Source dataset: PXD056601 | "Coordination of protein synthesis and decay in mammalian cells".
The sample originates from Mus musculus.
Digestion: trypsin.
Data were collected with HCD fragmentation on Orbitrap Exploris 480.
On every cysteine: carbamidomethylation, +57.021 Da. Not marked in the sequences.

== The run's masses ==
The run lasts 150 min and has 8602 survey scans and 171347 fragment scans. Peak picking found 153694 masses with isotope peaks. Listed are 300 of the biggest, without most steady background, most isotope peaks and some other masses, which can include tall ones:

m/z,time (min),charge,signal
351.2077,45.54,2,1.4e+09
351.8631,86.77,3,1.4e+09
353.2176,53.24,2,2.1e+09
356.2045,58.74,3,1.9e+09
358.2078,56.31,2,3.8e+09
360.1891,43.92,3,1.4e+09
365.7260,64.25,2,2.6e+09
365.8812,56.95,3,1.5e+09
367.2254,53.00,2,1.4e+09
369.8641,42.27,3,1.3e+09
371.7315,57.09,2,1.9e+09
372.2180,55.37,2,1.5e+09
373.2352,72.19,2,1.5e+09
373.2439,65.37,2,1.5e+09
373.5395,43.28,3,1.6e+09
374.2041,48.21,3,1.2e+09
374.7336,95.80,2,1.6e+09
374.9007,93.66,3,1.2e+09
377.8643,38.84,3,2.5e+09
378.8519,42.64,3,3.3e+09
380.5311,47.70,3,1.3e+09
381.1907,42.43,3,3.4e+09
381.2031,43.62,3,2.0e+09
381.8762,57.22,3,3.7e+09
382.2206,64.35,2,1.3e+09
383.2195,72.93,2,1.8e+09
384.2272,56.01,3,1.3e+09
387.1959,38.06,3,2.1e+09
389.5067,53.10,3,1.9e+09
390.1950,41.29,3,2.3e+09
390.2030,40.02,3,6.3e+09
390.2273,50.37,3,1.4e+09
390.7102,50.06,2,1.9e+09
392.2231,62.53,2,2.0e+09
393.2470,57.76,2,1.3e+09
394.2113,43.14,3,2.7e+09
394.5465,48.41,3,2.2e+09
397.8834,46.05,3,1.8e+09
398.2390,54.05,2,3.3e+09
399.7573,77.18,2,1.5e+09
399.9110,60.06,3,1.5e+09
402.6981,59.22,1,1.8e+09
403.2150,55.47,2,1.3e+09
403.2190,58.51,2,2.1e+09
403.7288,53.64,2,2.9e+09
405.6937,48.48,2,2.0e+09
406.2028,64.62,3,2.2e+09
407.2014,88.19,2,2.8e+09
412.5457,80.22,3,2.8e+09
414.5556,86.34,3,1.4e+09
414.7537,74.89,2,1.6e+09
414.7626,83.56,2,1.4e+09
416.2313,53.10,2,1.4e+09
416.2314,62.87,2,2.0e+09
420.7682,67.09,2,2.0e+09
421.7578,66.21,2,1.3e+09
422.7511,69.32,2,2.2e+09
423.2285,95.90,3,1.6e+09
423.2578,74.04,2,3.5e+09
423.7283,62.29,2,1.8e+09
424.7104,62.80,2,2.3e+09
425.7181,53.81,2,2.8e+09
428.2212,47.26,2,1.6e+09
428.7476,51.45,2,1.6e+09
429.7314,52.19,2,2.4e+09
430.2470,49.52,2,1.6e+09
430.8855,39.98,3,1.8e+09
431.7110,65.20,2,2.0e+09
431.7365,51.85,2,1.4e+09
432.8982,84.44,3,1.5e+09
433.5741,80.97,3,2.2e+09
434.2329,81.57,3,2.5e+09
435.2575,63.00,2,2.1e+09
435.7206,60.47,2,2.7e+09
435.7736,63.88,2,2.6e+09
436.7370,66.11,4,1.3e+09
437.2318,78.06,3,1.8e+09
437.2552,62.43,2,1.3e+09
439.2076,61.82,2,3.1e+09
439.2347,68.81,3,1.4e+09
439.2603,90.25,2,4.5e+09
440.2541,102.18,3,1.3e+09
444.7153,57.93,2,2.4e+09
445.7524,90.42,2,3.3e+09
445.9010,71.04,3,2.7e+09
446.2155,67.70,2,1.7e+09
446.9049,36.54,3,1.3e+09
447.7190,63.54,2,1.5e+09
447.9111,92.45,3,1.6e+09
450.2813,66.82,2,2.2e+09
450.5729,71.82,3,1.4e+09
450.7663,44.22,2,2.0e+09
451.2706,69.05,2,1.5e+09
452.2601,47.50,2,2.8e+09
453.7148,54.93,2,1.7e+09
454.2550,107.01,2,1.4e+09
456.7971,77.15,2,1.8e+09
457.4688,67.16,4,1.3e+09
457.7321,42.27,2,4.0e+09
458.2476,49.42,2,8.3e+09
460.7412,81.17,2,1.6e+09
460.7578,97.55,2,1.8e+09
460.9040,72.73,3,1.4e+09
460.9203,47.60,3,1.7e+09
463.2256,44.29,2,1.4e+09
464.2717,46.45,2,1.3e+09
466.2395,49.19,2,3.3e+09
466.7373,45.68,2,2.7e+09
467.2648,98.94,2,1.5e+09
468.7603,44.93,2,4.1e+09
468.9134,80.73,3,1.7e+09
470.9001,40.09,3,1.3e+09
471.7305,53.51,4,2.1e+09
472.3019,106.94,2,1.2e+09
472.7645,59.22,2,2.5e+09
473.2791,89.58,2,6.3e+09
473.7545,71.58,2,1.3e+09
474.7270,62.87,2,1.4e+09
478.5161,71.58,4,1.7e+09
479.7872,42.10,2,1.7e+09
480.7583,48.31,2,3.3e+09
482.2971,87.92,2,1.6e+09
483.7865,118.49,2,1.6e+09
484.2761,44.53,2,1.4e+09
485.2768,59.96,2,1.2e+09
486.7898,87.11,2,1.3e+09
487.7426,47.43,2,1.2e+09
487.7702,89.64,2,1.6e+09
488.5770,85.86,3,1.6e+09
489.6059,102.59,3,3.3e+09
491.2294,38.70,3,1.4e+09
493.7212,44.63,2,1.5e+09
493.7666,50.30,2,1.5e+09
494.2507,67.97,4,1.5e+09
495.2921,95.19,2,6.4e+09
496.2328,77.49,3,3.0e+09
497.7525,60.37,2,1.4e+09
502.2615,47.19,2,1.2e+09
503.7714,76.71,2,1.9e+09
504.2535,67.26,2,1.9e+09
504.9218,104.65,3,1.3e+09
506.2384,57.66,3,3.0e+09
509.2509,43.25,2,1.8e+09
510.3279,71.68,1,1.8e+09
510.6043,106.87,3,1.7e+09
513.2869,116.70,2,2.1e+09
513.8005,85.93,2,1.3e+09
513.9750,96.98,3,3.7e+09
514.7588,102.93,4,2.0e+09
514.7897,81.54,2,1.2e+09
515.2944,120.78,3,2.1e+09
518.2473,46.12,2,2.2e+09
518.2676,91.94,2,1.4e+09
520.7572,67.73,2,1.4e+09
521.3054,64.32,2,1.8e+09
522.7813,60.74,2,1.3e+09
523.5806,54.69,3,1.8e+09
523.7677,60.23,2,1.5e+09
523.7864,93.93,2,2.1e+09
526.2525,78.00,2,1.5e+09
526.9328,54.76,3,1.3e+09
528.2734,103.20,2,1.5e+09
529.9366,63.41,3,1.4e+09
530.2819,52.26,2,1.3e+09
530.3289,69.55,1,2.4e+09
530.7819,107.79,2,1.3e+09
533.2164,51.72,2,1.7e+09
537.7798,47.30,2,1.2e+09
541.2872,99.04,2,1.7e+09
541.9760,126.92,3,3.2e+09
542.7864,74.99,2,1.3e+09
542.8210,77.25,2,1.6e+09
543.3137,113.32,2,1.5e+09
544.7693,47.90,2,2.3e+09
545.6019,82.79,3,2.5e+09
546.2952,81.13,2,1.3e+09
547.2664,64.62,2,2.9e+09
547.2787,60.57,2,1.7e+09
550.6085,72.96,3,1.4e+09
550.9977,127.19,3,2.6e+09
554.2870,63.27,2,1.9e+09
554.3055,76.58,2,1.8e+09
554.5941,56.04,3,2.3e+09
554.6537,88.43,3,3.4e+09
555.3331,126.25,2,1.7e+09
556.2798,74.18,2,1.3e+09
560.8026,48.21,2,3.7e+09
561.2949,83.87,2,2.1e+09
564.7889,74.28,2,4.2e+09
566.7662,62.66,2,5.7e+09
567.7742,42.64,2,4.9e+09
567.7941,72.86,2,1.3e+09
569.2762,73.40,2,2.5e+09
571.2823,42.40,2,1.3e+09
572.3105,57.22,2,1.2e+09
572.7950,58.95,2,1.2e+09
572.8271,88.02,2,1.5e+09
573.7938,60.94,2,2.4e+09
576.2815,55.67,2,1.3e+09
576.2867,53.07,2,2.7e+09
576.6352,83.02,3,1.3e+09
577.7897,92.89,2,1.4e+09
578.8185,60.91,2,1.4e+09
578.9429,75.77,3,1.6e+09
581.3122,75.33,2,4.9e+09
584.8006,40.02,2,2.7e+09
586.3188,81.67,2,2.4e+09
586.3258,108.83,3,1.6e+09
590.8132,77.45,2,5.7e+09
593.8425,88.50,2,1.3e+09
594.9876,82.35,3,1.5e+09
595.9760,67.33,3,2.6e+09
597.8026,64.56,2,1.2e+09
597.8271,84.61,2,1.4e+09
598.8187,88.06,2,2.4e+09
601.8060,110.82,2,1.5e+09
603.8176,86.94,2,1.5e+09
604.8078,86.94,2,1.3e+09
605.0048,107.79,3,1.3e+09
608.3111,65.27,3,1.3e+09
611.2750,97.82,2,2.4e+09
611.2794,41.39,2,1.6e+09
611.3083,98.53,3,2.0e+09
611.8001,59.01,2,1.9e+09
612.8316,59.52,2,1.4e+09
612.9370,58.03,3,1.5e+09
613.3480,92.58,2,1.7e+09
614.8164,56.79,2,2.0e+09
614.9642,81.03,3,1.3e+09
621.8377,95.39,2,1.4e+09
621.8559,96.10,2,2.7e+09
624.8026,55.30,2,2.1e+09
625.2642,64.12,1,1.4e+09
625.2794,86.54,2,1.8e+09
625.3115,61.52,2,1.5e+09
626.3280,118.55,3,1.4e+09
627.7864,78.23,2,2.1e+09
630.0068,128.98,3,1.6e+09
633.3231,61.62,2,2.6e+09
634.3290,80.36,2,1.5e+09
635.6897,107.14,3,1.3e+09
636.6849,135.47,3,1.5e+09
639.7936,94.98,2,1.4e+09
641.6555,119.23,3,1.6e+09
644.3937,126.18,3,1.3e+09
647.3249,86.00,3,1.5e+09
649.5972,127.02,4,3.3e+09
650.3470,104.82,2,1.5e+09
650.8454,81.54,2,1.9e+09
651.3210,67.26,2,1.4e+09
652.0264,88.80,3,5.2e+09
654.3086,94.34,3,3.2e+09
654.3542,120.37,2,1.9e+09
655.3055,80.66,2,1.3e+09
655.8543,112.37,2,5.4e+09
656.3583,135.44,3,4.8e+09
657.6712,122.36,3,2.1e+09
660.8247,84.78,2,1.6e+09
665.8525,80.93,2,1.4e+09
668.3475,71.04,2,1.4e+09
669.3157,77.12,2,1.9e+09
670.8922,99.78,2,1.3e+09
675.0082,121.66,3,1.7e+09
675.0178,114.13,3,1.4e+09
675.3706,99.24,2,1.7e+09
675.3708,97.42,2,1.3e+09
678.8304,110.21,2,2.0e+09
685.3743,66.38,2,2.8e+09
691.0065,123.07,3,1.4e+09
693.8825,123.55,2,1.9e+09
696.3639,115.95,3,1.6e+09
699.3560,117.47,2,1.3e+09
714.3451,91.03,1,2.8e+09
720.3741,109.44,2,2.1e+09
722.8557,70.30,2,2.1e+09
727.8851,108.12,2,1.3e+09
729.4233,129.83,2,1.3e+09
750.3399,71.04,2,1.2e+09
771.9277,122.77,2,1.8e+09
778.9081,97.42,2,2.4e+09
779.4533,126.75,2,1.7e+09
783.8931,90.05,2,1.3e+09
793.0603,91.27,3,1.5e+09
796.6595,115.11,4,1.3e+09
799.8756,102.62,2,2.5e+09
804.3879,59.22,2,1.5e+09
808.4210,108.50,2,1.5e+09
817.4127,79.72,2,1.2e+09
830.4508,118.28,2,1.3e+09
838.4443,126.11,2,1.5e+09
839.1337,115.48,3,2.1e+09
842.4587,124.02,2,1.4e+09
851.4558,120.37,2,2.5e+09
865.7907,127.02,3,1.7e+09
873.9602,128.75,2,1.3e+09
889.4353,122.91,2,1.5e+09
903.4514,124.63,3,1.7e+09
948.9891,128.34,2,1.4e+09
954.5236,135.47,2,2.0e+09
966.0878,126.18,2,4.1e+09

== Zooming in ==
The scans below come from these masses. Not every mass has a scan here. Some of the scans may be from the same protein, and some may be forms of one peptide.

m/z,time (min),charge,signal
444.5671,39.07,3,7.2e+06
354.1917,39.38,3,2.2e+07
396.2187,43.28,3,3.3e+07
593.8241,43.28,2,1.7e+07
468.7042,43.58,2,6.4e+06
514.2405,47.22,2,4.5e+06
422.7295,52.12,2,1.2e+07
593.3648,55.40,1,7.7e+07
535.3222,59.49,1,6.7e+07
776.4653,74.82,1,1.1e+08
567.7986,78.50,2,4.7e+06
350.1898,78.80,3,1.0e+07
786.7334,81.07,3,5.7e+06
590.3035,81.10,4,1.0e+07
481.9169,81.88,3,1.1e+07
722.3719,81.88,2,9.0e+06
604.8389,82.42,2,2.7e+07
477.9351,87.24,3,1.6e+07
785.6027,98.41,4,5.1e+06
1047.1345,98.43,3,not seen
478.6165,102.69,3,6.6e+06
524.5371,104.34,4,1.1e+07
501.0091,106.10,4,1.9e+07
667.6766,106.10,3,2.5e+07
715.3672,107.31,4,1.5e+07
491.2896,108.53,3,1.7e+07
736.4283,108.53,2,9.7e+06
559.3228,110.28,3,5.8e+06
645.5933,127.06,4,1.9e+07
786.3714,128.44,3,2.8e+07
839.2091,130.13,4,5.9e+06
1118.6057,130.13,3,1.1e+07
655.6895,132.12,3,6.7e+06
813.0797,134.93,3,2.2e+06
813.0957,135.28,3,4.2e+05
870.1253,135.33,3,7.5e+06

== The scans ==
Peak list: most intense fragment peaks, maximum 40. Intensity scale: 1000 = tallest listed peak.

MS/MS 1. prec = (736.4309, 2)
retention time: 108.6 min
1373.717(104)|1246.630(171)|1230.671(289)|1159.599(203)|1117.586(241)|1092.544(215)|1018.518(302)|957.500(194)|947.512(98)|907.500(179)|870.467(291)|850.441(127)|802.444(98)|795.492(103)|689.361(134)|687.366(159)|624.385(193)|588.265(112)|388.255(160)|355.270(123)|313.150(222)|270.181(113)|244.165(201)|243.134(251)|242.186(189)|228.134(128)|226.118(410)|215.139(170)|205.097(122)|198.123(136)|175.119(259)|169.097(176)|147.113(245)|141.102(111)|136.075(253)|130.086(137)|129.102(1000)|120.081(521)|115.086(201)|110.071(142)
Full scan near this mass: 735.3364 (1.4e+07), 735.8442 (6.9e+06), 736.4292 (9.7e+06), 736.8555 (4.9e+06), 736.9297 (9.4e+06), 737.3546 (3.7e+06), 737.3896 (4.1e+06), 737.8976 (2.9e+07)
Marked peaks:
129.102 y1-H2O
130.086 y1-NH3
147.113 y1
242.186 b2
355.270 b3
388.255 y4
689.361 y6
802.444 y7
1018.518 y9
1117.586 y10
1230.671 y11
Leading candidate: LKLVSELWDAGIK (confidence 99%)

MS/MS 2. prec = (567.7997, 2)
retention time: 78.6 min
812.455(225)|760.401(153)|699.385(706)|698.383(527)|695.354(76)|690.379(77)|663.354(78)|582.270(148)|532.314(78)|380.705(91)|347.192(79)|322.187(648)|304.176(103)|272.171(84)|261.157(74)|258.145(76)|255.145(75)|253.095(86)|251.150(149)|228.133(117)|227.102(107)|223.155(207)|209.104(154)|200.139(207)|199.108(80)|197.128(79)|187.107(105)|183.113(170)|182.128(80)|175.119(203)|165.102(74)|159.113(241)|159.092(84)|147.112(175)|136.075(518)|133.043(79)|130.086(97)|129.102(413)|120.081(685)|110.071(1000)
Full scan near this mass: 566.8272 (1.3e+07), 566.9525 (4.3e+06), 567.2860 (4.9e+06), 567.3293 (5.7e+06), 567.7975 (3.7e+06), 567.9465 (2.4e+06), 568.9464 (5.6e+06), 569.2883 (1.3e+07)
Marked peaks:
120.081 imm F
129.102 y1-H2O
130.086 y1-NH3
147.112 y1
200.139 a2
228.133 b2
258.145 y5-NH3++
261.157 y2
380.705 y7++
532.314 y5
663.354 y6
760.401 y7
Leading candidate: QVFPMTAVNK (confidence 99%)

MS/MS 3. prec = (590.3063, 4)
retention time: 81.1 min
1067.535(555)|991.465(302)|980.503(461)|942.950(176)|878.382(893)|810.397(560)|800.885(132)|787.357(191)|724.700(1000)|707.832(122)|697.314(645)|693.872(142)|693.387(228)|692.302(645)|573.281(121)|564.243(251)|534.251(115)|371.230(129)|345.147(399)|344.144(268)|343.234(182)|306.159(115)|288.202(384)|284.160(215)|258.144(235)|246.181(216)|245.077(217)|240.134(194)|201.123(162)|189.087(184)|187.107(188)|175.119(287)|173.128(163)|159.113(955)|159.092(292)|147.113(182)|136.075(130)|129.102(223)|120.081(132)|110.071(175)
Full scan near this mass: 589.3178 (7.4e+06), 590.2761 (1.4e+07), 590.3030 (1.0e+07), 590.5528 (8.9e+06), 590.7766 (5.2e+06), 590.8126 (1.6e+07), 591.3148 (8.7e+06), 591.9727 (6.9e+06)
Marked peaks:
159.113 a2
175.119 y1
187.107 b2
240.134 b3-H2O
258.144 b3
288.202 y2
344.144 EVD internal
534.251 b14+++
724.700 y18+++
800.885 b14++
Leading candidate: SVASREEVDVQREDLVEEIR (confidence 90%)
Probable second peptide in the scan: STLWQEEMR [z=2] - b2 189.087, y2 306.159, y4 564.243, y5 692.302, y6 878.382, y7 991.465

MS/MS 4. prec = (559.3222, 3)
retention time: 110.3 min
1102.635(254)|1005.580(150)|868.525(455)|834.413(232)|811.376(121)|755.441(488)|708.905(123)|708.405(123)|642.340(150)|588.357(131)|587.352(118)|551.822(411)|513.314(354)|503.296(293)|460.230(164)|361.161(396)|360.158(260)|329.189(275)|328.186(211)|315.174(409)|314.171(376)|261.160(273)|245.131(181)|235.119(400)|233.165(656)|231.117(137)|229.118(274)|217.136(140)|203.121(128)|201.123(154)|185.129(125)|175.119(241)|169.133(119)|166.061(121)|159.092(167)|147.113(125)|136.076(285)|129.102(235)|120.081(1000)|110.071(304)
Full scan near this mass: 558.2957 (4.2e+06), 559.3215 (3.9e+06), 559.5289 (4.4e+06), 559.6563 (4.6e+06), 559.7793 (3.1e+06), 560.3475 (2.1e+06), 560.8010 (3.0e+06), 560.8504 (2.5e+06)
Marked peaks:
110.071 imm H
120.081 imm F
175.119 y1
185.129 LA internal
233.165 a2
235.119 PH internal
261.160 b2
314.171 LAE internal
503.296 y8++
513.314 y4
551.822 y9++
708.405 y12++
708.905 y12++ M+1
755.441 y6
868.525 y7
1005.580 y8
1102.635 y9
Leading candidate: LFLAEPHLLEPQLR (confidence 99%)

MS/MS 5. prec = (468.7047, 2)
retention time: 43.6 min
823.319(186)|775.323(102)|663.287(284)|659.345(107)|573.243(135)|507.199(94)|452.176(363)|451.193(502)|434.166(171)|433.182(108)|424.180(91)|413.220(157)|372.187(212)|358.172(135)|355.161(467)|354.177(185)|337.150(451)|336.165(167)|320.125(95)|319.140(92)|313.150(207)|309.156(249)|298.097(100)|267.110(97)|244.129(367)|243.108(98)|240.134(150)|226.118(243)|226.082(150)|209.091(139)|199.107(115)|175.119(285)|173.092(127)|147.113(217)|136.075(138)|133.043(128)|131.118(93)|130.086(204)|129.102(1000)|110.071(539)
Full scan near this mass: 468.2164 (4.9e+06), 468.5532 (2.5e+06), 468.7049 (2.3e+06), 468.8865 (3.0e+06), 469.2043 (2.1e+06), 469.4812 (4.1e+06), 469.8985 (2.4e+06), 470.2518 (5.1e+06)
Marked peaks:
133.043 imm C(cam)
175.119 y1
507.199 y4
663.287 y6
823.319 y7
Leading candidate: ICGVCGDR (confidence 90%)

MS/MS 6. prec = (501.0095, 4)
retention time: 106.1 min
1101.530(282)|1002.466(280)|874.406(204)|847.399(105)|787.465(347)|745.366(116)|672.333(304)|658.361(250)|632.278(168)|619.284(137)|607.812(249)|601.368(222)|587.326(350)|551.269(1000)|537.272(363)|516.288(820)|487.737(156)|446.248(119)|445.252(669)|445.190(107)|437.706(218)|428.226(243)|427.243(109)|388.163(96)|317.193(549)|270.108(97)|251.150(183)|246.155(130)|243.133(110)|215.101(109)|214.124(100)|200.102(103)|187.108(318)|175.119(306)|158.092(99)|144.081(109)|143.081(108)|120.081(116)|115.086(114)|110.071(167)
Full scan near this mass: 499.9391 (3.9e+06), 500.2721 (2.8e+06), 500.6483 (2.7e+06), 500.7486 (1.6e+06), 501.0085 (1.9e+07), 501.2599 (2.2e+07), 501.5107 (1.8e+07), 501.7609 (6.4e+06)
Marked peaks:
110.071 imm H
115.086 AA-CO internal
143.081 AA internal
158.092 y1-NH3
175.119 y1
200.102 AQ internal
243.133 LE internal
246.155 y2
251.150 b2
317.193 y3
427.243 y4-H2O
428.226 y4-NH3
437.706 b7++
445.252 y4
516.288 y5
551.269 b9++
587.326 y6
607.812 b10++
632.278 b5
658.361 y7
672.333 b11++
745.366 b6
874.406 b7
1002.466 b8
1101.530 b9
Leading candidate: LHEDHLEQVLEAAAQAAR (confidence 99%)

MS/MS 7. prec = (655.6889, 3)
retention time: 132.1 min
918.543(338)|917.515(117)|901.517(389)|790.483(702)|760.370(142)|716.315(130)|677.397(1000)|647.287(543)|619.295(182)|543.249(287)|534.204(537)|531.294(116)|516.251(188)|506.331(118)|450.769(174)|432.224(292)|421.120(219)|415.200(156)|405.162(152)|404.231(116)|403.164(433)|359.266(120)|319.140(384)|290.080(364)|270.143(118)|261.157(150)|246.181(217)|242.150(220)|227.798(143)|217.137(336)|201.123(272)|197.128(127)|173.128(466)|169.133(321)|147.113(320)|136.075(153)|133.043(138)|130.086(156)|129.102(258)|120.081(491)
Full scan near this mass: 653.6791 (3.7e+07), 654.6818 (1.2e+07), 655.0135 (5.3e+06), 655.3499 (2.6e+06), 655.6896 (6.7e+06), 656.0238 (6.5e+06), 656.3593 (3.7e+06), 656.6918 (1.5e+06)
Marked peaks:
120.081 imm F
129.102 y1-H2O
130.086 y1-NH3
133.043 imm C(cam)
147.113 y1
173.128 LS-CO internal
201.123 LS internal
217.137 a2
242.150 LQ internal
246.181 y2
290.080 CE internal
319.140 GNF internal
359.266 y3
403.164 CEI internal
405.162 b3
421.120 MCE internal
432.224 IGNF internal
506.331 y4
516.251 CEIL internal
534.204 b4
619.295 a5
647.287 b5
677.397 y6
760.370 b6
790.483 y7
901.517 y8-NH3
918.543 y8
Leading candidate: IMCEILSSLQIGNFLVK (confidence 99%)

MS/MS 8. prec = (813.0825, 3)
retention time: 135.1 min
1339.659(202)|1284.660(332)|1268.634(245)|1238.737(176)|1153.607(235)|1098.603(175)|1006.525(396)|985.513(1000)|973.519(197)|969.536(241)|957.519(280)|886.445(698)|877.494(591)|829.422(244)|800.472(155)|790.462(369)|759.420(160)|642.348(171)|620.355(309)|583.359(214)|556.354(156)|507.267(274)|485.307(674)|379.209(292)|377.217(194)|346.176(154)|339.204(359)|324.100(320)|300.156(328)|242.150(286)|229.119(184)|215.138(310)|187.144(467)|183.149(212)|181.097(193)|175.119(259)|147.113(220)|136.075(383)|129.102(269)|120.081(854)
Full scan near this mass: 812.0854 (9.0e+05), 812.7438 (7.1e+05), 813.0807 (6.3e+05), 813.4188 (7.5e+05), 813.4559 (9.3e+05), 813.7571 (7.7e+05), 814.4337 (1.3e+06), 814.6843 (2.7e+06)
Marked peaks:
120.081 b2-NH3++
175.119 y1
242.150 LQ internal
300.156 LAD internal
379.209 y3
507.267 y4
583.359 b5
620.355 y5
790.462 y7
829.422 b7
877.494 y8
886.445 b8
957.519 a9
985.513 b9
1006.525 y9
1098.603 b10
1153.607 y10
1268.634 y11
1284.660 b12
1339.659 y12
Leading candidate: RVLVDMDGVLADFESGLLQGFR (confidence 90%)

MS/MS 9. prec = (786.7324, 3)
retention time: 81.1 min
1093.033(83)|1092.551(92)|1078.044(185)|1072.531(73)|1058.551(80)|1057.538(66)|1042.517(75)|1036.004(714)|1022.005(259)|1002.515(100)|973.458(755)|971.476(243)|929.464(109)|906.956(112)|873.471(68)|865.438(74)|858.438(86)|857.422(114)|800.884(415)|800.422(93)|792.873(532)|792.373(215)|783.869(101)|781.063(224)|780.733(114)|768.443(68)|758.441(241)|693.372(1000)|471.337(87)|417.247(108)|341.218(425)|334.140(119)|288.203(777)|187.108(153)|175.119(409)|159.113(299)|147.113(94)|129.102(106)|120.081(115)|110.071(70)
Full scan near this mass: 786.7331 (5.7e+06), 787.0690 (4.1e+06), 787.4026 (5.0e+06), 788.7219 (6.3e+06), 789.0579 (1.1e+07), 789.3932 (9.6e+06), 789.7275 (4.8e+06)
The same neutral mass as scan 3, at another charge and at about the same time. Recurring here: that scan's b2, b14++, y1 and y2.
Marked peaks:
159.113 a2
175.119 y1
187.108 b2
288.203 y2
417.247 y3
693.372 y11++
758.441 y6
780.733 precursor-H2O+++
781.063 precursor-NH3+++
792.373 b14-NH3++
800.422 y13++
800.884 b14++
857.422 b15++
858.438 b8
873.471 y7
906.956 b16++
929.464 y15++
971.476 b17++
973.458 b9
1002.515 y8
1036.004 b18++
1042.517 y17-NH3++
1072.531 b10
1078.044 y18-NH3++
1092.551 b19++
Leading candidate: SVASREEVDVQREDLVEEIR (confidence 99%)

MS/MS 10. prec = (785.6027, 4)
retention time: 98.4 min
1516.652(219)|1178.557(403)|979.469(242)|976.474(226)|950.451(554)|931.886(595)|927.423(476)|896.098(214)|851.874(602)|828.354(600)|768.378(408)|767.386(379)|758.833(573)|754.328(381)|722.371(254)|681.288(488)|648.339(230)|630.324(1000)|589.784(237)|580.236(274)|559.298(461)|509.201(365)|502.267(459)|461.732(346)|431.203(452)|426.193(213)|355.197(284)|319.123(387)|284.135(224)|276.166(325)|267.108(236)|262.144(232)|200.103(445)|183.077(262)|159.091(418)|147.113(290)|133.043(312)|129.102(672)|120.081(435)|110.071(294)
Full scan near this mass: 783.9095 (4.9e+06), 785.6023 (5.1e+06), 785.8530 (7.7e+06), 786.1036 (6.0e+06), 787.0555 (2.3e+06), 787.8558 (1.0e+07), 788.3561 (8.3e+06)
Marked peaks:
110.071 imm H
120.081 imm F
129.102 y1-H2O
133.043 imm C(cam)
147.113 y1
159.091 imm W
183.077 b2-NH3
200.103 b2
355.197 TGPV internal
426.193 b8++
509.201 y4
580.236 y5
589.784 b11++
681.288 y6
754.328 b7
758.833 y14++
828.354 y7
851.874 y15++
927.423 y8
931.886 y16++
950.451 b9
1178.557 b11
1516.652 y14
Leading candidate: AQQMHTGPVLDVCWSDDGSKVFTASCDK (confidence 99%)

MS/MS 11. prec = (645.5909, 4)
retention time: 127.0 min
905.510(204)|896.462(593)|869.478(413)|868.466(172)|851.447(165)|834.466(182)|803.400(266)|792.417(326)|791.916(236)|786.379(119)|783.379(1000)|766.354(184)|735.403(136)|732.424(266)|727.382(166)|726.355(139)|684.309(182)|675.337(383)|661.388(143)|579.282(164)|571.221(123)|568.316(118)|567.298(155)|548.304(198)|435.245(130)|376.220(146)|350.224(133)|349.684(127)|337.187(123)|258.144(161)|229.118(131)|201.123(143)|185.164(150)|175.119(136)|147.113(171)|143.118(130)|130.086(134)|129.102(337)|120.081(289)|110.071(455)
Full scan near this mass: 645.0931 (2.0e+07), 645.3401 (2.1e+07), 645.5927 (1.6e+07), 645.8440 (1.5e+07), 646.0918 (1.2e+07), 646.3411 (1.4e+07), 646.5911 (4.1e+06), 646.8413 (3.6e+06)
Marked peaks: none
Leading candidate: no reliable match
Some peaks fit a peptide that may have been co-isolated: LPQPEAVVALLQGVQTDR [z=3] - y1 175.119, y6 675.337, b7 735.403, y7 803.400, b8 834.466, b9 905.510

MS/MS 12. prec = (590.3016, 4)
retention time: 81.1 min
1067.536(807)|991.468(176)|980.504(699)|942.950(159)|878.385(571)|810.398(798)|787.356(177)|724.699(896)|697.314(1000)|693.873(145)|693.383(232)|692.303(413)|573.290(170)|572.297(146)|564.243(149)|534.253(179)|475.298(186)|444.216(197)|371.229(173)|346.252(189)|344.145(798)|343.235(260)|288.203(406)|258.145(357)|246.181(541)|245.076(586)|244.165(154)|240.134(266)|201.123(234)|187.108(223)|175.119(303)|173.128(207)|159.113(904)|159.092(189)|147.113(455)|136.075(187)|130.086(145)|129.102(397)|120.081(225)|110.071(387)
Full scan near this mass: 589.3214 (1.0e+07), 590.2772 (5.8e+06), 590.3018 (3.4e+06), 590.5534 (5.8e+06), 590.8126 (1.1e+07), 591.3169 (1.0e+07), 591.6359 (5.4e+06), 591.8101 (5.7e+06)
The same neutral mass as scan 9, in a different charge state and at about the same time. The peaks in common include scan 9's b2, y1 and y2.
Marked peaks:
159.113 a2
175.119 y1
187.108 b2
240.134 b3-H2O
258.145 b3
288.203 y2
344.145 EVD internal
444.216 ASRE internal
534.253 b14+++
724.699 y18+++
Leading candidate: SVASREEVDVQREDLVEEIR (confidence 90%)
Probable second peptide in the scan: ISGLIYEETR [z=2] - b2 201.123, b4 371.229, y5 697.314, y6 810.398, y8 980.504, y9 1067.536

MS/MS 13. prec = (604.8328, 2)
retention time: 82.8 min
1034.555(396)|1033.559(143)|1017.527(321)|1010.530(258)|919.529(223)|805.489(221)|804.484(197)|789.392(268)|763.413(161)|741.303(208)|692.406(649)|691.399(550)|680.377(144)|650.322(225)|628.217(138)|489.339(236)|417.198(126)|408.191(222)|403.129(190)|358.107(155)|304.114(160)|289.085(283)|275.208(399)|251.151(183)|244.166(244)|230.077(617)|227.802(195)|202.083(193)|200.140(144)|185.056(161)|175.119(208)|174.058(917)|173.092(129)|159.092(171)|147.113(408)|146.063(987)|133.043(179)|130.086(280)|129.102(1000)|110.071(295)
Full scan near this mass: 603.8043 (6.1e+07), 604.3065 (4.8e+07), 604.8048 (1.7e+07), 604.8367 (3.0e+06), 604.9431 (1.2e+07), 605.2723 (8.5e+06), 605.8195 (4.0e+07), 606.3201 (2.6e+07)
Marked peaks:
175.119 y1
680.377 y5
1017.527 b9-NH3
1034.555 b9
Leading candidate: LSNTLQTYIR (confidence 45%)
Probable second peptide in the scan: SGCEGHLPWPNGICTK [z=3] - y1 147.113, y3 408.191, b6 628.217, b7 741.303, y7 789.392

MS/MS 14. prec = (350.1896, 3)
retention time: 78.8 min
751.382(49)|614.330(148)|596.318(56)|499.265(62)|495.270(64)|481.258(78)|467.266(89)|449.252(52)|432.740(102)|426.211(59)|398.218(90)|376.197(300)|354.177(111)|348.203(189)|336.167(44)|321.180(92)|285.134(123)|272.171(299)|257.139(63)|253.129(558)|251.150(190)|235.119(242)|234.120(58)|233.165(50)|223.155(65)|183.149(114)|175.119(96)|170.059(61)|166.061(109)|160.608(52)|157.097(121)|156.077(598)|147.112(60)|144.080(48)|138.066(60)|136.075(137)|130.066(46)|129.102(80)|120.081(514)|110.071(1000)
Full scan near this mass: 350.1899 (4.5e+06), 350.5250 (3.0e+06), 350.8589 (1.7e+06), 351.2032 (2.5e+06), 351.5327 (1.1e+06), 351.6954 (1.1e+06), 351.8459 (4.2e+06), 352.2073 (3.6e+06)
Marked peaks:
110.071 imm H
120.081 imm F
138.066 y1-H2O
156.077 y1
157.097 a2
223.155 LH-CO internal
235.119 y2-H2O
251.150 LH internal
253.129 y2
257.139 HF-CO internal
285.134 HF internal
321.180 y8+++
336.167 y3-H2O
348.203 PLH internal
354.177 y3
376.197 y6++
398.218 LHF internal
432.740 y7++
449.252 y4-H2O
467.266 y4
495.270 PLHF internal
499.265 HFLT internal
596.318 y5-H2O
614.330 y5
751.382 y6
Leading candidate: SPLHFLTPH (confidence 99%)

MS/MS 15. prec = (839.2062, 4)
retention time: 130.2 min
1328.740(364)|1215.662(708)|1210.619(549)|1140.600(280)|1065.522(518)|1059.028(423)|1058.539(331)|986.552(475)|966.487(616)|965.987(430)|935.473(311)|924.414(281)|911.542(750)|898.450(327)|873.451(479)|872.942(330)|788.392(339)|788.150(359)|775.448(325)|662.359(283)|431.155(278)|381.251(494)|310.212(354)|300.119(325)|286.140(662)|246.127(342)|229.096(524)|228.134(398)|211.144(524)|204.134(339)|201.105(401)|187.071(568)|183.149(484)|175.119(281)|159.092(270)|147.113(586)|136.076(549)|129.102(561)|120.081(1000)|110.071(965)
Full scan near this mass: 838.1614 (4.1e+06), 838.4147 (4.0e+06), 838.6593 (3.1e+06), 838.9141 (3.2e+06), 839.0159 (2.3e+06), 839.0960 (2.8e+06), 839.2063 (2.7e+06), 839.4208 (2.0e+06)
Marked peaks:
129.102 y1-H2O
136.076 imm Y
147.113 y1
911.542 y17++
1215.662 y11
1328.740 y12
Leading candidate: LLNQLQYCEEAGIPLVAIIGEQELKDGVIK (confidence 60%)

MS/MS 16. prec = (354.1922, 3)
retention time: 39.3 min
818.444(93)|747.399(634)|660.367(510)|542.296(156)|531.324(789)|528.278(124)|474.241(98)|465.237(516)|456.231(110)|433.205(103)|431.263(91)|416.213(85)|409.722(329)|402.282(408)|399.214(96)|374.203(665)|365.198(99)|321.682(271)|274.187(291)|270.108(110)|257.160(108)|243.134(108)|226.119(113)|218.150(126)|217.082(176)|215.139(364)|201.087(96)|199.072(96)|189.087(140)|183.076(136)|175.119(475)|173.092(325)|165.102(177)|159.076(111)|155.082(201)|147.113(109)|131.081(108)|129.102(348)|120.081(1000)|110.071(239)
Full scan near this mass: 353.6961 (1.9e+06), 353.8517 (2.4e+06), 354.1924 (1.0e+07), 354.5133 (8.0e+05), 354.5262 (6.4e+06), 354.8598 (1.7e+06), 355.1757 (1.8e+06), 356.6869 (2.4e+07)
Marked peaks:
131.081 AS-CO internal
159.076 AS internal
173.092 EA-CO internal
175.119 y1
183.076 EA-H2O internal
189.087 SE-CO internal
199.072 SE-H2O internal
201.087 EA internal
215.139 a2
217.082 SE internal
243.134 b2
257.160 y2-NH3
274.187 y2
321.682 y5-H2O++
365.198 y6-H2O++
374.203 y6++
402.282 y3
409.722 y7++
465.237 y8-H2O++
474.241 y8++
531.324 y4
660.367 y5
747.399 y6
Leading candidate: LEASEEKVR (confidence 99%)

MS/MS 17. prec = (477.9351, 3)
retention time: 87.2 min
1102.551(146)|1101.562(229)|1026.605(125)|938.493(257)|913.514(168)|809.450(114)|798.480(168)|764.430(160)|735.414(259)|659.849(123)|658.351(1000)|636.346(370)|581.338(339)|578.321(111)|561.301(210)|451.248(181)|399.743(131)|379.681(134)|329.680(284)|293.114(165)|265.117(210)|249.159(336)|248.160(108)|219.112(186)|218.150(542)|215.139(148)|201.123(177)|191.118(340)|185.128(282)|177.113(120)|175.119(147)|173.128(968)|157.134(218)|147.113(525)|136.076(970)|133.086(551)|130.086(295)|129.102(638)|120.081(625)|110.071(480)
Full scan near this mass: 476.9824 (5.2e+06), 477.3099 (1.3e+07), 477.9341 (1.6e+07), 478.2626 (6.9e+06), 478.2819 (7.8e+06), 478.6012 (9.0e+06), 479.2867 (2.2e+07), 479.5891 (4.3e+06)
Marked peaks:
129.102 y1-H2O
130.086 y1-NH3
136.076 imm Y
147.113 y1
201.123 y2-NH3
218.150 y2
249.159 a2
399.743 y7++
578.321 y10++
659.849 y11++
798.480 y7
913.514 y8
1026.605 y9
Leading candidate: IYELDLRPVDAK (confidence 90%)

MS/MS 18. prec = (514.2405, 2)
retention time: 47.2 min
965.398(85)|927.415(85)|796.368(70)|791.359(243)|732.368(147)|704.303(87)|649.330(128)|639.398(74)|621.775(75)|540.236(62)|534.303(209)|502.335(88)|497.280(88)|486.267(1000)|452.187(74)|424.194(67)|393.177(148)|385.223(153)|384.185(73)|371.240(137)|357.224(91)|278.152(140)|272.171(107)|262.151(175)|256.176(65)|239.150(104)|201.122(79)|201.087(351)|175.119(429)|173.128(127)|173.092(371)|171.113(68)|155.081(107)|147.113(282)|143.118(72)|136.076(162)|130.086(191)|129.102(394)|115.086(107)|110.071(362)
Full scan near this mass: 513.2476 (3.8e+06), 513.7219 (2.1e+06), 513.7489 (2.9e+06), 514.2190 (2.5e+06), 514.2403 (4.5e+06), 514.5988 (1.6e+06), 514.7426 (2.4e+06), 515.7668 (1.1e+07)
Marked peaks:
129.102 y1-H2O
130.086 y1-NH3
136.076 imm Y
143.118 a2
147.113 y1
171.113 b2
278.152 y2
Leading candidate: GLYTDAEMK (confidence 90%)

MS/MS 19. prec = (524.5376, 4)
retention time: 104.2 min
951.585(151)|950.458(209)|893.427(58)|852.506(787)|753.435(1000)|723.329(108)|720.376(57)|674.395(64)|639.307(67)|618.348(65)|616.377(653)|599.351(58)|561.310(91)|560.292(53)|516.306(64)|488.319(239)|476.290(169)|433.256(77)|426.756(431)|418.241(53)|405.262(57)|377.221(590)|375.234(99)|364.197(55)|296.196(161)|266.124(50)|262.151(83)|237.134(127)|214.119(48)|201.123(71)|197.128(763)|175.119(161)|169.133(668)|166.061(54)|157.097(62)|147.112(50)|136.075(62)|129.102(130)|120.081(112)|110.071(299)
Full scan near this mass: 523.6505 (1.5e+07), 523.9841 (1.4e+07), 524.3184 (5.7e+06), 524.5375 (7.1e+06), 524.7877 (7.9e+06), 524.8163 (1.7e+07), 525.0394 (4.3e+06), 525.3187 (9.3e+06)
Marked peaks:
110.071 imm H
129.102 y1-H2O
147.112 y1
201.123 b2
720.376 y6
Leading candidate: LSEEQQHIIAILLDAHHK (confidence 60%)

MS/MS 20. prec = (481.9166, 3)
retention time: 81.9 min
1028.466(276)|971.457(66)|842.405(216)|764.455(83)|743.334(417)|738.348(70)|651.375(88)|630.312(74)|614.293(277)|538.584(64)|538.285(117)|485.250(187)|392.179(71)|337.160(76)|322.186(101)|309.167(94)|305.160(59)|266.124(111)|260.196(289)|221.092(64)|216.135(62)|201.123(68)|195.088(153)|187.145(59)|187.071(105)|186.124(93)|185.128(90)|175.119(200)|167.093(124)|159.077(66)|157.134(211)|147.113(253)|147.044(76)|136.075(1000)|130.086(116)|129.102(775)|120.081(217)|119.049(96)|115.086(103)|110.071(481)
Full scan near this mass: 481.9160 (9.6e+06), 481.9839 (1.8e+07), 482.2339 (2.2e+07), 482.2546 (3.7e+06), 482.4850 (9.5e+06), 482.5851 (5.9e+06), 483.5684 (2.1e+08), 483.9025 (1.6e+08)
Marked peaks:
129.102 y1-H2O
130.086 y1-NH3
136.075 imm Y
147.113 y1
221.092 b2
260.196 y2
392.179 IYD internal
538.285 y4
651.375 y5
764.455 y6
Leading candidate: YGEDSKLIYDLK (confidence 99%)

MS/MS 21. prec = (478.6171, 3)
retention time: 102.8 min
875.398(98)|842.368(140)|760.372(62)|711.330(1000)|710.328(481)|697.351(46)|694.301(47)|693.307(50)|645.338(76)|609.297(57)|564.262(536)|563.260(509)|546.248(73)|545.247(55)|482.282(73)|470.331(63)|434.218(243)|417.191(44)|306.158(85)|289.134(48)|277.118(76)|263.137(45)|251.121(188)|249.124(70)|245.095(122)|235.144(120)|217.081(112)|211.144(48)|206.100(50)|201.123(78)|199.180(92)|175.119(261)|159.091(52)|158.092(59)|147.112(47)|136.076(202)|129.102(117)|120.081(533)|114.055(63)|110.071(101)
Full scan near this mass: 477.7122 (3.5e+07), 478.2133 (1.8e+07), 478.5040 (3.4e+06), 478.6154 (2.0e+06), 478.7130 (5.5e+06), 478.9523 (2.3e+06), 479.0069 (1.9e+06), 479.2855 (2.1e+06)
Marked peaks:
110.071 imm H
129.102 y1-H2O
147.112 y1
470.331 y4
609.297 b6
Leading candidate: AGHTLELIEPLIK (confidence 90%)
Probable second peptide in the scan: DLKPENILLDDYGHIR [z=4] - y1 175.119, y4 482.282, b6 697.351, y6 760.372, y7 875.398

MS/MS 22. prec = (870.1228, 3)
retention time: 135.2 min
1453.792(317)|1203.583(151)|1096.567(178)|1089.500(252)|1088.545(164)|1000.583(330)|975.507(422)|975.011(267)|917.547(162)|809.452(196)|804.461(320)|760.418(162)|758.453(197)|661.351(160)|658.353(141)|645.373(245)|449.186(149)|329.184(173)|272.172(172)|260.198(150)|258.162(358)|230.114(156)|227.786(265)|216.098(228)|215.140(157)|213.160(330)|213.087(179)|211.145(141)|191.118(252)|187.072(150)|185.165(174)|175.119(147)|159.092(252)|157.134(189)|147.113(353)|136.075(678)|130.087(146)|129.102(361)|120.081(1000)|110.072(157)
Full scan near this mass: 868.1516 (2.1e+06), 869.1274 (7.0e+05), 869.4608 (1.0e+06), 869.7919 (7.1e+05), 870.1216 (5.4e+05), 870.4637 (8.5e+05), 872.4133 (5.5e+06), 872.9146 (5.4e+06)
Marked peaks:
110.072 imm H
120.081 imm F
129.102 y1-H2O
130.087 y1-NH3
147.113 y1
159.092 imm W
191.118 a2
260.198 y2
329.184 NTL internal
975.011 y16++
975.507 y16++ M+1
1096.567 b10-H2O
Leading candidate: AFNTLLPDLEEIEHLNWLEALK (confidence 60%)

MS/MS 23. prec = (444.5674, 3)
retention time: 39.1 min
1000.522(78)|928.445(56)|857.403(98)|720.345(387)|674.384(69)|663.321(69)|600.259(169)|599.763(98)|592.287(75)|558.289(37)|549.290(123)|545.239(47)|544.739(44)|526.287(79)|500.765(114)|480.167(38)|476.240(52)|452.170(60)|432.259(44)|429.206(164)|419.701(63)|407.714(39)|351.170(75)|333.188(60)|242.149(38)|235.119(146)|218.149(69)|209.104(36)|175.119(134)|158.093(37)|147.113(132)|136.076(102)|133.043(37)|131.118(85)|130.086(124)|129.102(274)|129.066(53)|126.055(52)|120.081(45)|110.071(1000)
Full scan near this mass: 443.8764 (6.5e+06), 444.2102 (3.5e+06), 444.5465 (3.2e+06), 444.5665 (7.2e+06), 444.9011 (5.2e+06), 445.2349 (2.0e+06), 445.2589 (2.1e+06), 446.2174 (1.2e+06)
Marked peaks:
110.071 imm H
129.102 y1-H2O
130.086 y1-NH3
136.076 imm Y
147.113 y1
218.149 y2
235.119 b2
419.701 b8++
476.240 b9++
500.765 y9++
549.290 y10++
1000.522 y9
Leading candidate: HPPPGSHQLYAK (confidence 99%)
Probable second peptide in the scan: IQCAHGACVASR [z=3] - y1 175.119, b2 242.149, y3 333.188, y4 432.259, y5 592.287, y6 663.321, y7 720.345, y8 857.403, y9 928.445

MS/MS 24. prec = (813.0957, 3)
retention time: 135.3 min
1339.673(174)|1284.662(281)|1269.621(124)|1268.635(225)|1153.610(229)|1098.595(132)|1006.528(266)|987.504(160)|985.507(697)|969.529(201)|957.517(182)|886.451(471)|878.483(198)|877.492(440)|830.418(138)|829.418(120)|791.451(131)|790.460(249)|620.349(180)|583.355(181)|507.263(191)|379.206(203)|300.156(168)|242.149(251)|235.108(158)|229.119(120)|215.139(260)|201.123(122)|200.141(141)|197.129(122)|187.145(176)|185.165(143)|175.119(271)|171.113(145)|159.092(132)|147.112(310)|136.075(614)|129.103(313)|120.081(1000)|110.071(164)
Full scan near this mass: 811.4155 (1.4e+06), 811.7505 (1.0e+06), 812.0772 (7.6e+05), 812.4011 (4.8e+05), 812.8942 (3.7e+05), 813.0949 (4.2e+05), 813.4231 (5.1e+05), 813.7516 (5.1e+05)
The same precursor as scan 8 and at about the same time. Shared peaks include scan 8's y4, y5, y7, y8, y9, y10, y11 and y12.
Marked peaks:
120.081 b2-NH3++
171.113 GL internal
175.119 y1
242.149 LQ internal
300.156 LAD internal
379.206 y3
507.263 y4
583.355 b5
620.349 y5
790.460 y7
829.418 b7
877.492 y8
886.451 b8
957.517 a9
985.507 b9
1006.528 y9
1098.595 b10
1153.610 y10
1268.635 y11
1284.662 b12
1339.673 y12
Leading candidate: RVLVDMDGVLADFESGLLQGFR (confidence 90%)

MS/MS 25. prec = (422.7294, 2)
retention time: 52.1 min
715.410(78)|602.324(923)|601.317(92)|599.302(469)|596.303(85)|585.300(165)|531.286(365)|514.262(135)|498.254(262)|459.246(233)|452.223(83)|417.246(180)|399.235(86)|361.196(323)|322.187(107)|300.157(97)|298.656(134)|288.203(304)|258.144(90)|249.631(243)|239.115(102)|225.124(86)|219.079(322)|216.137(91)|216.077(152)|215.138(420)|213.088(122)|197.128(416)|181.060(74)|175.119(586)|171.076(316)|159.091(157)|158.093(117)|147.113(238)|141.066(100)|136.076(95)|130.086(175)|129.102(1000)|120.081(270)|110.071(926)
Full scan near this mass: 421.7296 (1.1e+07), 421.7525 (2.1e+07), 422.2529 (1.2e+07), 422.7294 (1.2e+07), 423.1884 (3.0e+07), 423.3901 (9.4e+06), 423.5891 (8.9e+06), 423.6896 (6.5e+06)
Marked peaks:
158.093 y1-NH3
175.119 y1
215.138 a2
225.124 b2-H2O
288.203 y2
399.235 y3-H2O
417.246 y3
514.262 y4-NH3
531.286 y4
585.300 y5-NH3
602.324 y5
715.410 y6
Leading candidate: ELANEIR (confidence 70%); alternatively ELANELR (confidence 30%)

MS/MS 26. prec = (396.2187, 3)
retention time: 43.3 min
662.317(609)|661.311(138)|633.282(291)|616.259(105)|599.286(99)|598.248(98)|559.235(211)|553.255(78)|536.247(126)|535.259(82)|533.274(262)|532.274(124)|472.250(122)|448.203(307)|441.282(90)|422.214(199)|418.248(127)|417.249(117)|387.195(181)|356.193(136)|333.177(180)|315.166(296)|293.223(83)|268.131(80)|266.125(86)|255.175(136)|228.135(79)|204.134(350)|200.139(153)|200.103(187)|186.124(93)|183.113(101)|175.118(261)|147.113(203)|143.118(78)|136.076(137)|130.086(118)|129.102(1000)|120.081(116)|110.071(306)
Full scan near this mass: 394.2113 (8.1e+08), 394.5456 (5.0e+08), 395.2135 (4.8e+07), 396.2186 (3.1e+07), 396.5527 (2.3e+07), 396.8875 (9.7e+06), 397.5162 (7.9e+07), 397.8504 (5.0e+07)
Marked peaks:
129.102 y1-H2O
130.086 y1-NH3
147.113 y1
186.124 y2-H2O
204.134 y2
315.166 y3-H2O
333.177 y3
441.282 b4
448.203 y4
559.235 y5-NH3
616.259 y6-NH3
633.282 y6
Leading candidate: LKAQLGQDEGK (confidence 99%)

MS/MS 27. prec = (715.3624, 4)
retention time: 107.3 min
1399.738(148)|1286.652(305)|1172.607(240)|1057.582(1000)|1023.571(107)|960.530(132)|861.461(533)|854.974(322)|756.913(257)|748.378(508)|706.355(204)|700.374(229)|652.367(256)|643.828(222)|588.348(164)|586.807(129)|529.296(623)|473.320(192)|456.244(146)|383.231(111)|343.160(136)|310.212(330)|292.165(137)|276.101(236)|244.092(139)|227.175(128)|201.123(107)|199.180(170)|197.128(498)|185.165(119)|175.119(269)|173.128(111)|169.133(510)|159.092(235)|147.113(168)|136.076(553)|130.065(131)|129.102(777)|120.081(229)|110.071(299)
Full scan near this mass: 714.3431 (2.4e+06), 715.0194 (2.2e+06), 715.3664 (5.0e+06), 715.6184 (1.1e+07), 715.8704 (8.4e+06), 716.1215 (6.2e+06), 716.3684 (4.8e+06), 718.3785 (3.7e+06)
Marked peaks:
136.076 imm Y
159.092 imm W
169.133 PV-CO internal
175.119 y1
197.128 PV internal
199.180 LL-CO internal
227.175 LL internal
244.092 DQ internal
292.165 b2
310.212 PVL internal
343.160 VDQ internal
456.244 LLND internal
473.320 y4
529.296 y9++
586.807 y10++
588.348 y5
643.828 y11++
652.367 PVLLND internal
700.374 y12++
706.355 b5
748.378 y6
756.913 y13++
854.974 y15++
861.461 y7
960.530 y8
1057.582 y9
1172.607 y10
1286.652 y11
1399.738 y12
Leading candidate: YKEWVDQNSPVLLNDPVLCDVAKR (confidence 90%)

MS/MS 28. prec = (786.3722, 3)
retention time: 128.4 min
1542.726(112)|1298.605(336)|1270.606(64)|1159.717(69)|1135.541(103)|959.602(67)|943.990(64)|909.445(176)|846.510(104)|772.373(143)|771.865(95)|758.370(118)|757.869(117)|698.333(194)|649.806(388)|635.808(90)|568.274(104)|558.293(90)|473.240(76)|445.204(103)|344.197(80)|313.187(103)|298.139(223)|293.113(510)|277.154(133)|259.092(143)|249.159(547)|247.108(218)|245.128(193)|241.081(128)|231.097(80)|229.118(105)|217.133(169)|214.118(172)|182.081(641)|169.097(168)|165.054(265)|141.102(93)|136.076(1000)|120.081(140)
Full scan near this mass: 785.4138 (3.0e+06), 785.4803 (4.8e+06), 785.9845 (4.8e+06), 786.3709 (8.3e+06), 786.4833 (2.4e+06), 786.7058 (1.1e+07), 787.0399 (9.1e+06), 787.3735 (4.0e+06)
Marked peaks:
120.081 imm F
136.076 imm Y
182.081 y1
249.159 a2
277.154 b2
293.113 y2-H2O
298.139 PAE internal
344.197 PFV internal
473.240 PFVE internal
558.293 PAEFL internal
Leading candidate: YLPAEFLVDHPEYPFVEEY (confidence 60%)

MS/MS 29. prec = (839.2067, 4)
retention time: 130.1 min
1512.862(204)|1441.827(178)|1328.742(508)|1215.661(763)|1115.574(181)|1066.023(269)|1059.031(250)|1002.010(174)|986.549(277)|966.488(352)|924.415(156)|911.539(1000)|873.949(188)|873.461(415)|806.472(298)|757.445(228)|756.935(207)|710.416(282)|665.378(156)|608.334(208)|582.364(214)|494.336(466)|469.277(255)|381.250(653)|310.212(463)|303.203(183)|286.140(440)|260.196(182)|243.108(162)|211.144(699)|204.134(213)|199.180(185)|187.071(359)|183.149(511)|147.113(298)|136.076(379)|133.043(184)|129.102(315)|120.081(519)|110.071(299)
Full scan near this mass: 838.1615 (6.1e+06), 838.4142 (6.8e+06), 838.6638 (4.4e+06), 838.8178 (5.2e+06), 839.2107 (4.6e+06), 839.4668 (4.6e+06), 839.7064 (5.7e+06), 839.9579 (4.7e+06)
Marked peaks:
129.102 y1-H2O
133.043 imm C(cam)
136.076 imm Y
147.113 y1
199.180 a2
260.196 y2
310.212 PLV internal
381.250 GIPL internal
469.277 b4
494.336 PLVAI internal
582.364 b5
608.334 y11++
710.416 b6
756.935 y14++
806.472 y15++
911.539 y17++
1215.661 y11
1328.742 y12
1441.827 y13
1512.862 y14
Leading candidate: LLNQLQYCEEAGIPLVAIIGEQELKDGVIK (confidence 90%)

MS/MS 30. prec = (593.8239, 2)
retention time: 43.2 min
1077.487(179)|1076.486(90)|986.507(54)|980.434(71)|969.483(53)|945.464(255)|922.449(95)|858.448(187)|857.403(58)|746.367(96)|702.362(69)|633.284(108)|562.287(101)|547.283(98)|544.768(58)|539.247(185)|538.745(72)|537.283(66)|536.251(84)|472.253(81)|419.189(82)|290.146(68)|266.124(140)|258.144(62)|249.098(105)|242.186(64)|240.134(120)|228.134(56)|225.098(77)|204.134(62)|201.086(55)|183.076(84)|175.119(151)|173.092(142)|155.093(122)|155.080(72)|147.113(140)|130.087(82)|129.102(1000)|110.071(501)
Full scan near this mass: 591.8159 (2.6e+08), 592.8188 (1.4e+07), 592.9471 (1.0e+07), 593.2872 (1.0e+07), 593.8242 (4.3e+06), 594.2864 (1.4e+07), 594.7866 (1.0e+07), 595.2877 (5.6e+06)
Same neutral mass as scan 26, in a different charge state and at about the same time. Shared peaks include scan 26's y1, y2 and y6.
Marked peaks:
129.102 y1-H2O
130.087 y1-NH3
147.113 y1
204.134 y2
242.186 b2
537.283 y10++
633.284 y6
746.367 y7
857.403 y8-NH3
945.464 y9
Leading candidate: LKAQLGQDEGK (confidence 99%)

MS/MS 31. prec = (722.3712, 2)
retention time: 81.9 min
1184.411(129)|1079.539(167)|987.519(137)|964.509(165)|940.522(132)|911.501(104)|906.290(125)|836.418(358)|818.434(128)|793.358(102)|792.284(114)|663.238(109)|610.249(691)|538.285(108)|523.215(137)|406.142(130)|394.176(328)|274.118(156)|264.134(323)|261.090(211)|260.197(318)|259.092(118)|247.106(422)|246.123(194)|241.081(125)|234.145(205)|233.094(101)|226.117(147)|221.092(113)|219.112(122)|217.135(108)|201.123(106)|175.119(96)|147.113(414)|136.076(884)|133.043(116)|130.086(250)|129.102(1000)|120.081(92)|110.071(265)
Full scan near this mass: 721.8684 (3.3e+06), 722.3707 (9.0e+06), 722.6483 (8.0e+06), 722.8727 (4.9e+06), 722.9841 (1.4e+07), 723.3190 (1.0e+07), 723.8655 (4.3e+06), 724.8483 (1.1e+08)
The same neutral mass as scan 20, at another charge and at about the same time. The peaks in common include scan 20's b2, y1, y2 and y4.
Marked peaks:
129.102 y1-H2O
130.086 y1-NH3
136.076 imm Y
147.113 y1
221.092 b2
260.197 y2
538.285 y4
Leading candidate: YGEDSKLIYDLK (confidence 90%)
Probable second peptide in the scan: QYMEEENYDKIISECSK [z=3] - y2 234.145, y3 394.176, y4 523.215, y5 610.249, y7 836.418, y8 964.509, y9 1079.539

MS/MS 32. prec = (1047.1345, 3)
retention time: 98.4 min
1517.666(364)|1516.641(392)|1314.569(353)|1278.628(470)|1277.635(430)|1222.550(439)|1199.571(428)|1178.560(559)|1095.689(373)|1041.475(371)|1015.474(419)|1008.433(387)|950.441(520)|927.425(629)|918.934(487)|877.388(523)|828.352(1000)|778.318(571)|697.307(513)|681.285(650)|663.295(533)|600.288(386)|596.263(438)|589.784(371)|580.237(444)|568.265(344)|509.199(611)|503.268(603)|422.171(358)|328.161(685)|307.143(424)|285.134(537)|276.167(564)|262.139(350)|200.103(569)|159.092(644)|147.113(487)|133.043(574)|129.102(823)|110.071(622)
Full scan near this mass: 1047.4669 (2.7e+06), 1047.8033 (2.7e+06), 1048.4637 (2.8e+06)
Same neutral mass as scan 10, at another charge and at about the same time. Shared peaks include scan 10's b11++, y1, y4, y5, y6, y7, y8 and y14.
Marked peaks:
110.071 imm H
129.102 y1-H2O
133.043 imm C(cam)
147.113 y1
159.092 imm W
200.103 b2
262.139 y2
328.161 b3
422.171 y3
509.199 y4
568.265 a5
580.237 y5
589.784 b11++
596.263 b5
600.288 y11++
681.285 y6
697.307 b6
828.352 y7
927.425 y8
950.441 b9
1178.560 b11
1199.571 y11
1277.635 b12
1278.628 b12 M+1
1516.641 y14
Leading candidate: AQQMHTGPVLDVCWSDDGSKVFTASCDK (confidence 99%)

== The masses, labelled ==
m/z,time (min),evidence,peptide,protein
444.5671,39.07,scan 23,HPPPGSHQLYAK,Vdr
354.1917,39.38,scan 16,LEASEEKVR,Hars1
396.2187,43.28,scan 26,LKAQLGQDEGK,Hars1
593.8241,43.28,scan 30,LKAQLGQDEGK,Hars1
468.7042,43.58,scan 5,ICGVCGDR,Vdr
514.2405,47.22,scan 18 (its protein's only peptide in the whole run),GLYTDAEMK,Traf3ip1 (rests on one peptide)
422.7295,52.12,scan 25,ELANEIR (I or L uncertain),Arhgap5 (or a close relative)
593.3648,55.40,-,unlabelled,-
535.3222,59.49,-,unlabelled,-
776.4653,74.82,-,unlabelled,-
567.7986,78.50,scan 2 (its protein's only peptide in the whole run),QVFPMTAVNK,Samd1 (rests on one peptide)
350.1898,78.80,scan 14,SPLHFLTPH,Rlig1
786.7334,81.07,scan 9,SVASREEVDVQREDLVEEIR,a variant or close relative of Hars1
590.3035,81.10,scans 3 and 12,SVASREEVDVQREDLVEEIR,a variant or close relative of Hars1
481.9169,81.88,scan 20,YGEDSKLIYDLK,Hars1
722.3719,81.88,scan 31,YGEDSKLIYDLK,Hars1
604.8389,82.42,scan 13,LSNTLQTYIR (only a guess),"Vdr, if the peptide is right"
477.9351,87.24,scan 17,IYELDLRPVDAK,Arhgap5
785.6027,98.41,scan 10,AQQMHTGPVLDVCWSDDGSKVFTASCDK,Rae1
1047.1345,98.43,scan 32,AQQMHTGPVLDVCWSDDGSKVFTASCDK,Rae1
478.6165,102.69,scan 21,AGHTLELIEPLIK,Vdr
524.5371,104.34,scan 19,LSEEQQHIIAILLDAHHK (uncertain),"Vdr, if the peptide is right"
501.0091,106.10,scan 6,LHEDHLEQVLEAAAQAAR,Exosc4
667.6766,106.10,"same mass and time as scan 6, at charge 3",LHEDHLEQVLEAAAQAAR,Exosc4
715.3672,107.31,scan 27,YKEWVDQNSPVLLNDPVLCDVAKR,a variant or close relative of Akr1c13
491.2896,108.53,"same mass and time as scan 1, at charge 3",LKLVSELWDAGIK,Hars1
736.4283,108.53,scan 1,LKLVSELWDAGIK,Hars1
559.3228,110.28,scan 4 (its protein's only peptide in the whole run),LFLAEPHLLEPQLR,Cdan1 (rests on one peptide)
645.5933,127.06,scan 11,unlabelled,-
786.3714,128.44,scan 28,YLPAEFLVDHPEYPFVEEY (uncertain),"Akr1c13, if the peptide is right"
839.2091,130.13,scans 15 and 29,LLNQLQYCEEAGIPLVAIIGEQELKDGVIK,Hars1
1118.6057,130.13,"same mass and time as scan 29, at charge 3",LLNQLQYCEEAGIPLVAIIGEQELKDGVIK,Hars1
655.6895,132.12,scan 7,IMCEILSSLQIGNFLVK,Hars1
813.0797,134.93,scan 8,RVLVDMDGVLADFESGLLQGFR,Nt5c
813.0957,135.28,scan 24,RVLVDMDGVLADFESGLLQGFR,Nt5c
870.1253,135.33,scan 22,AFNTLLPDLEEIEHLNWLEALK (uncertain),"Arhgap5, if the peptide is right"

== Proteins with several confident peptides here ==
- Scans 1, 3, 7, 9, 12, 16, 20, 26, 29, 30 and 31: 7 peptides of Histidine--tRNA ligase, cytoplasmic (Hars1, Q61035) or of its close relatives. Scan 15 may belong here too.
- Scans 5, 21 and 23: 3 peptides of Vitamin D3 receptor (Vdr, P48281). These scans cover residues 23-30, 298-310 and 366-377 of its 422 residues. Scans 13 and 19 may belong here too.
- Scans 17 and 25: 2 peptides of Rho GTPase-activating protein 5 (Arhgap5, P97393). These scans cover residues 609-615 and 629-640 of its 1503 residues. 1 of the peptides could also come from a close relative. Scan 22 may belong here too.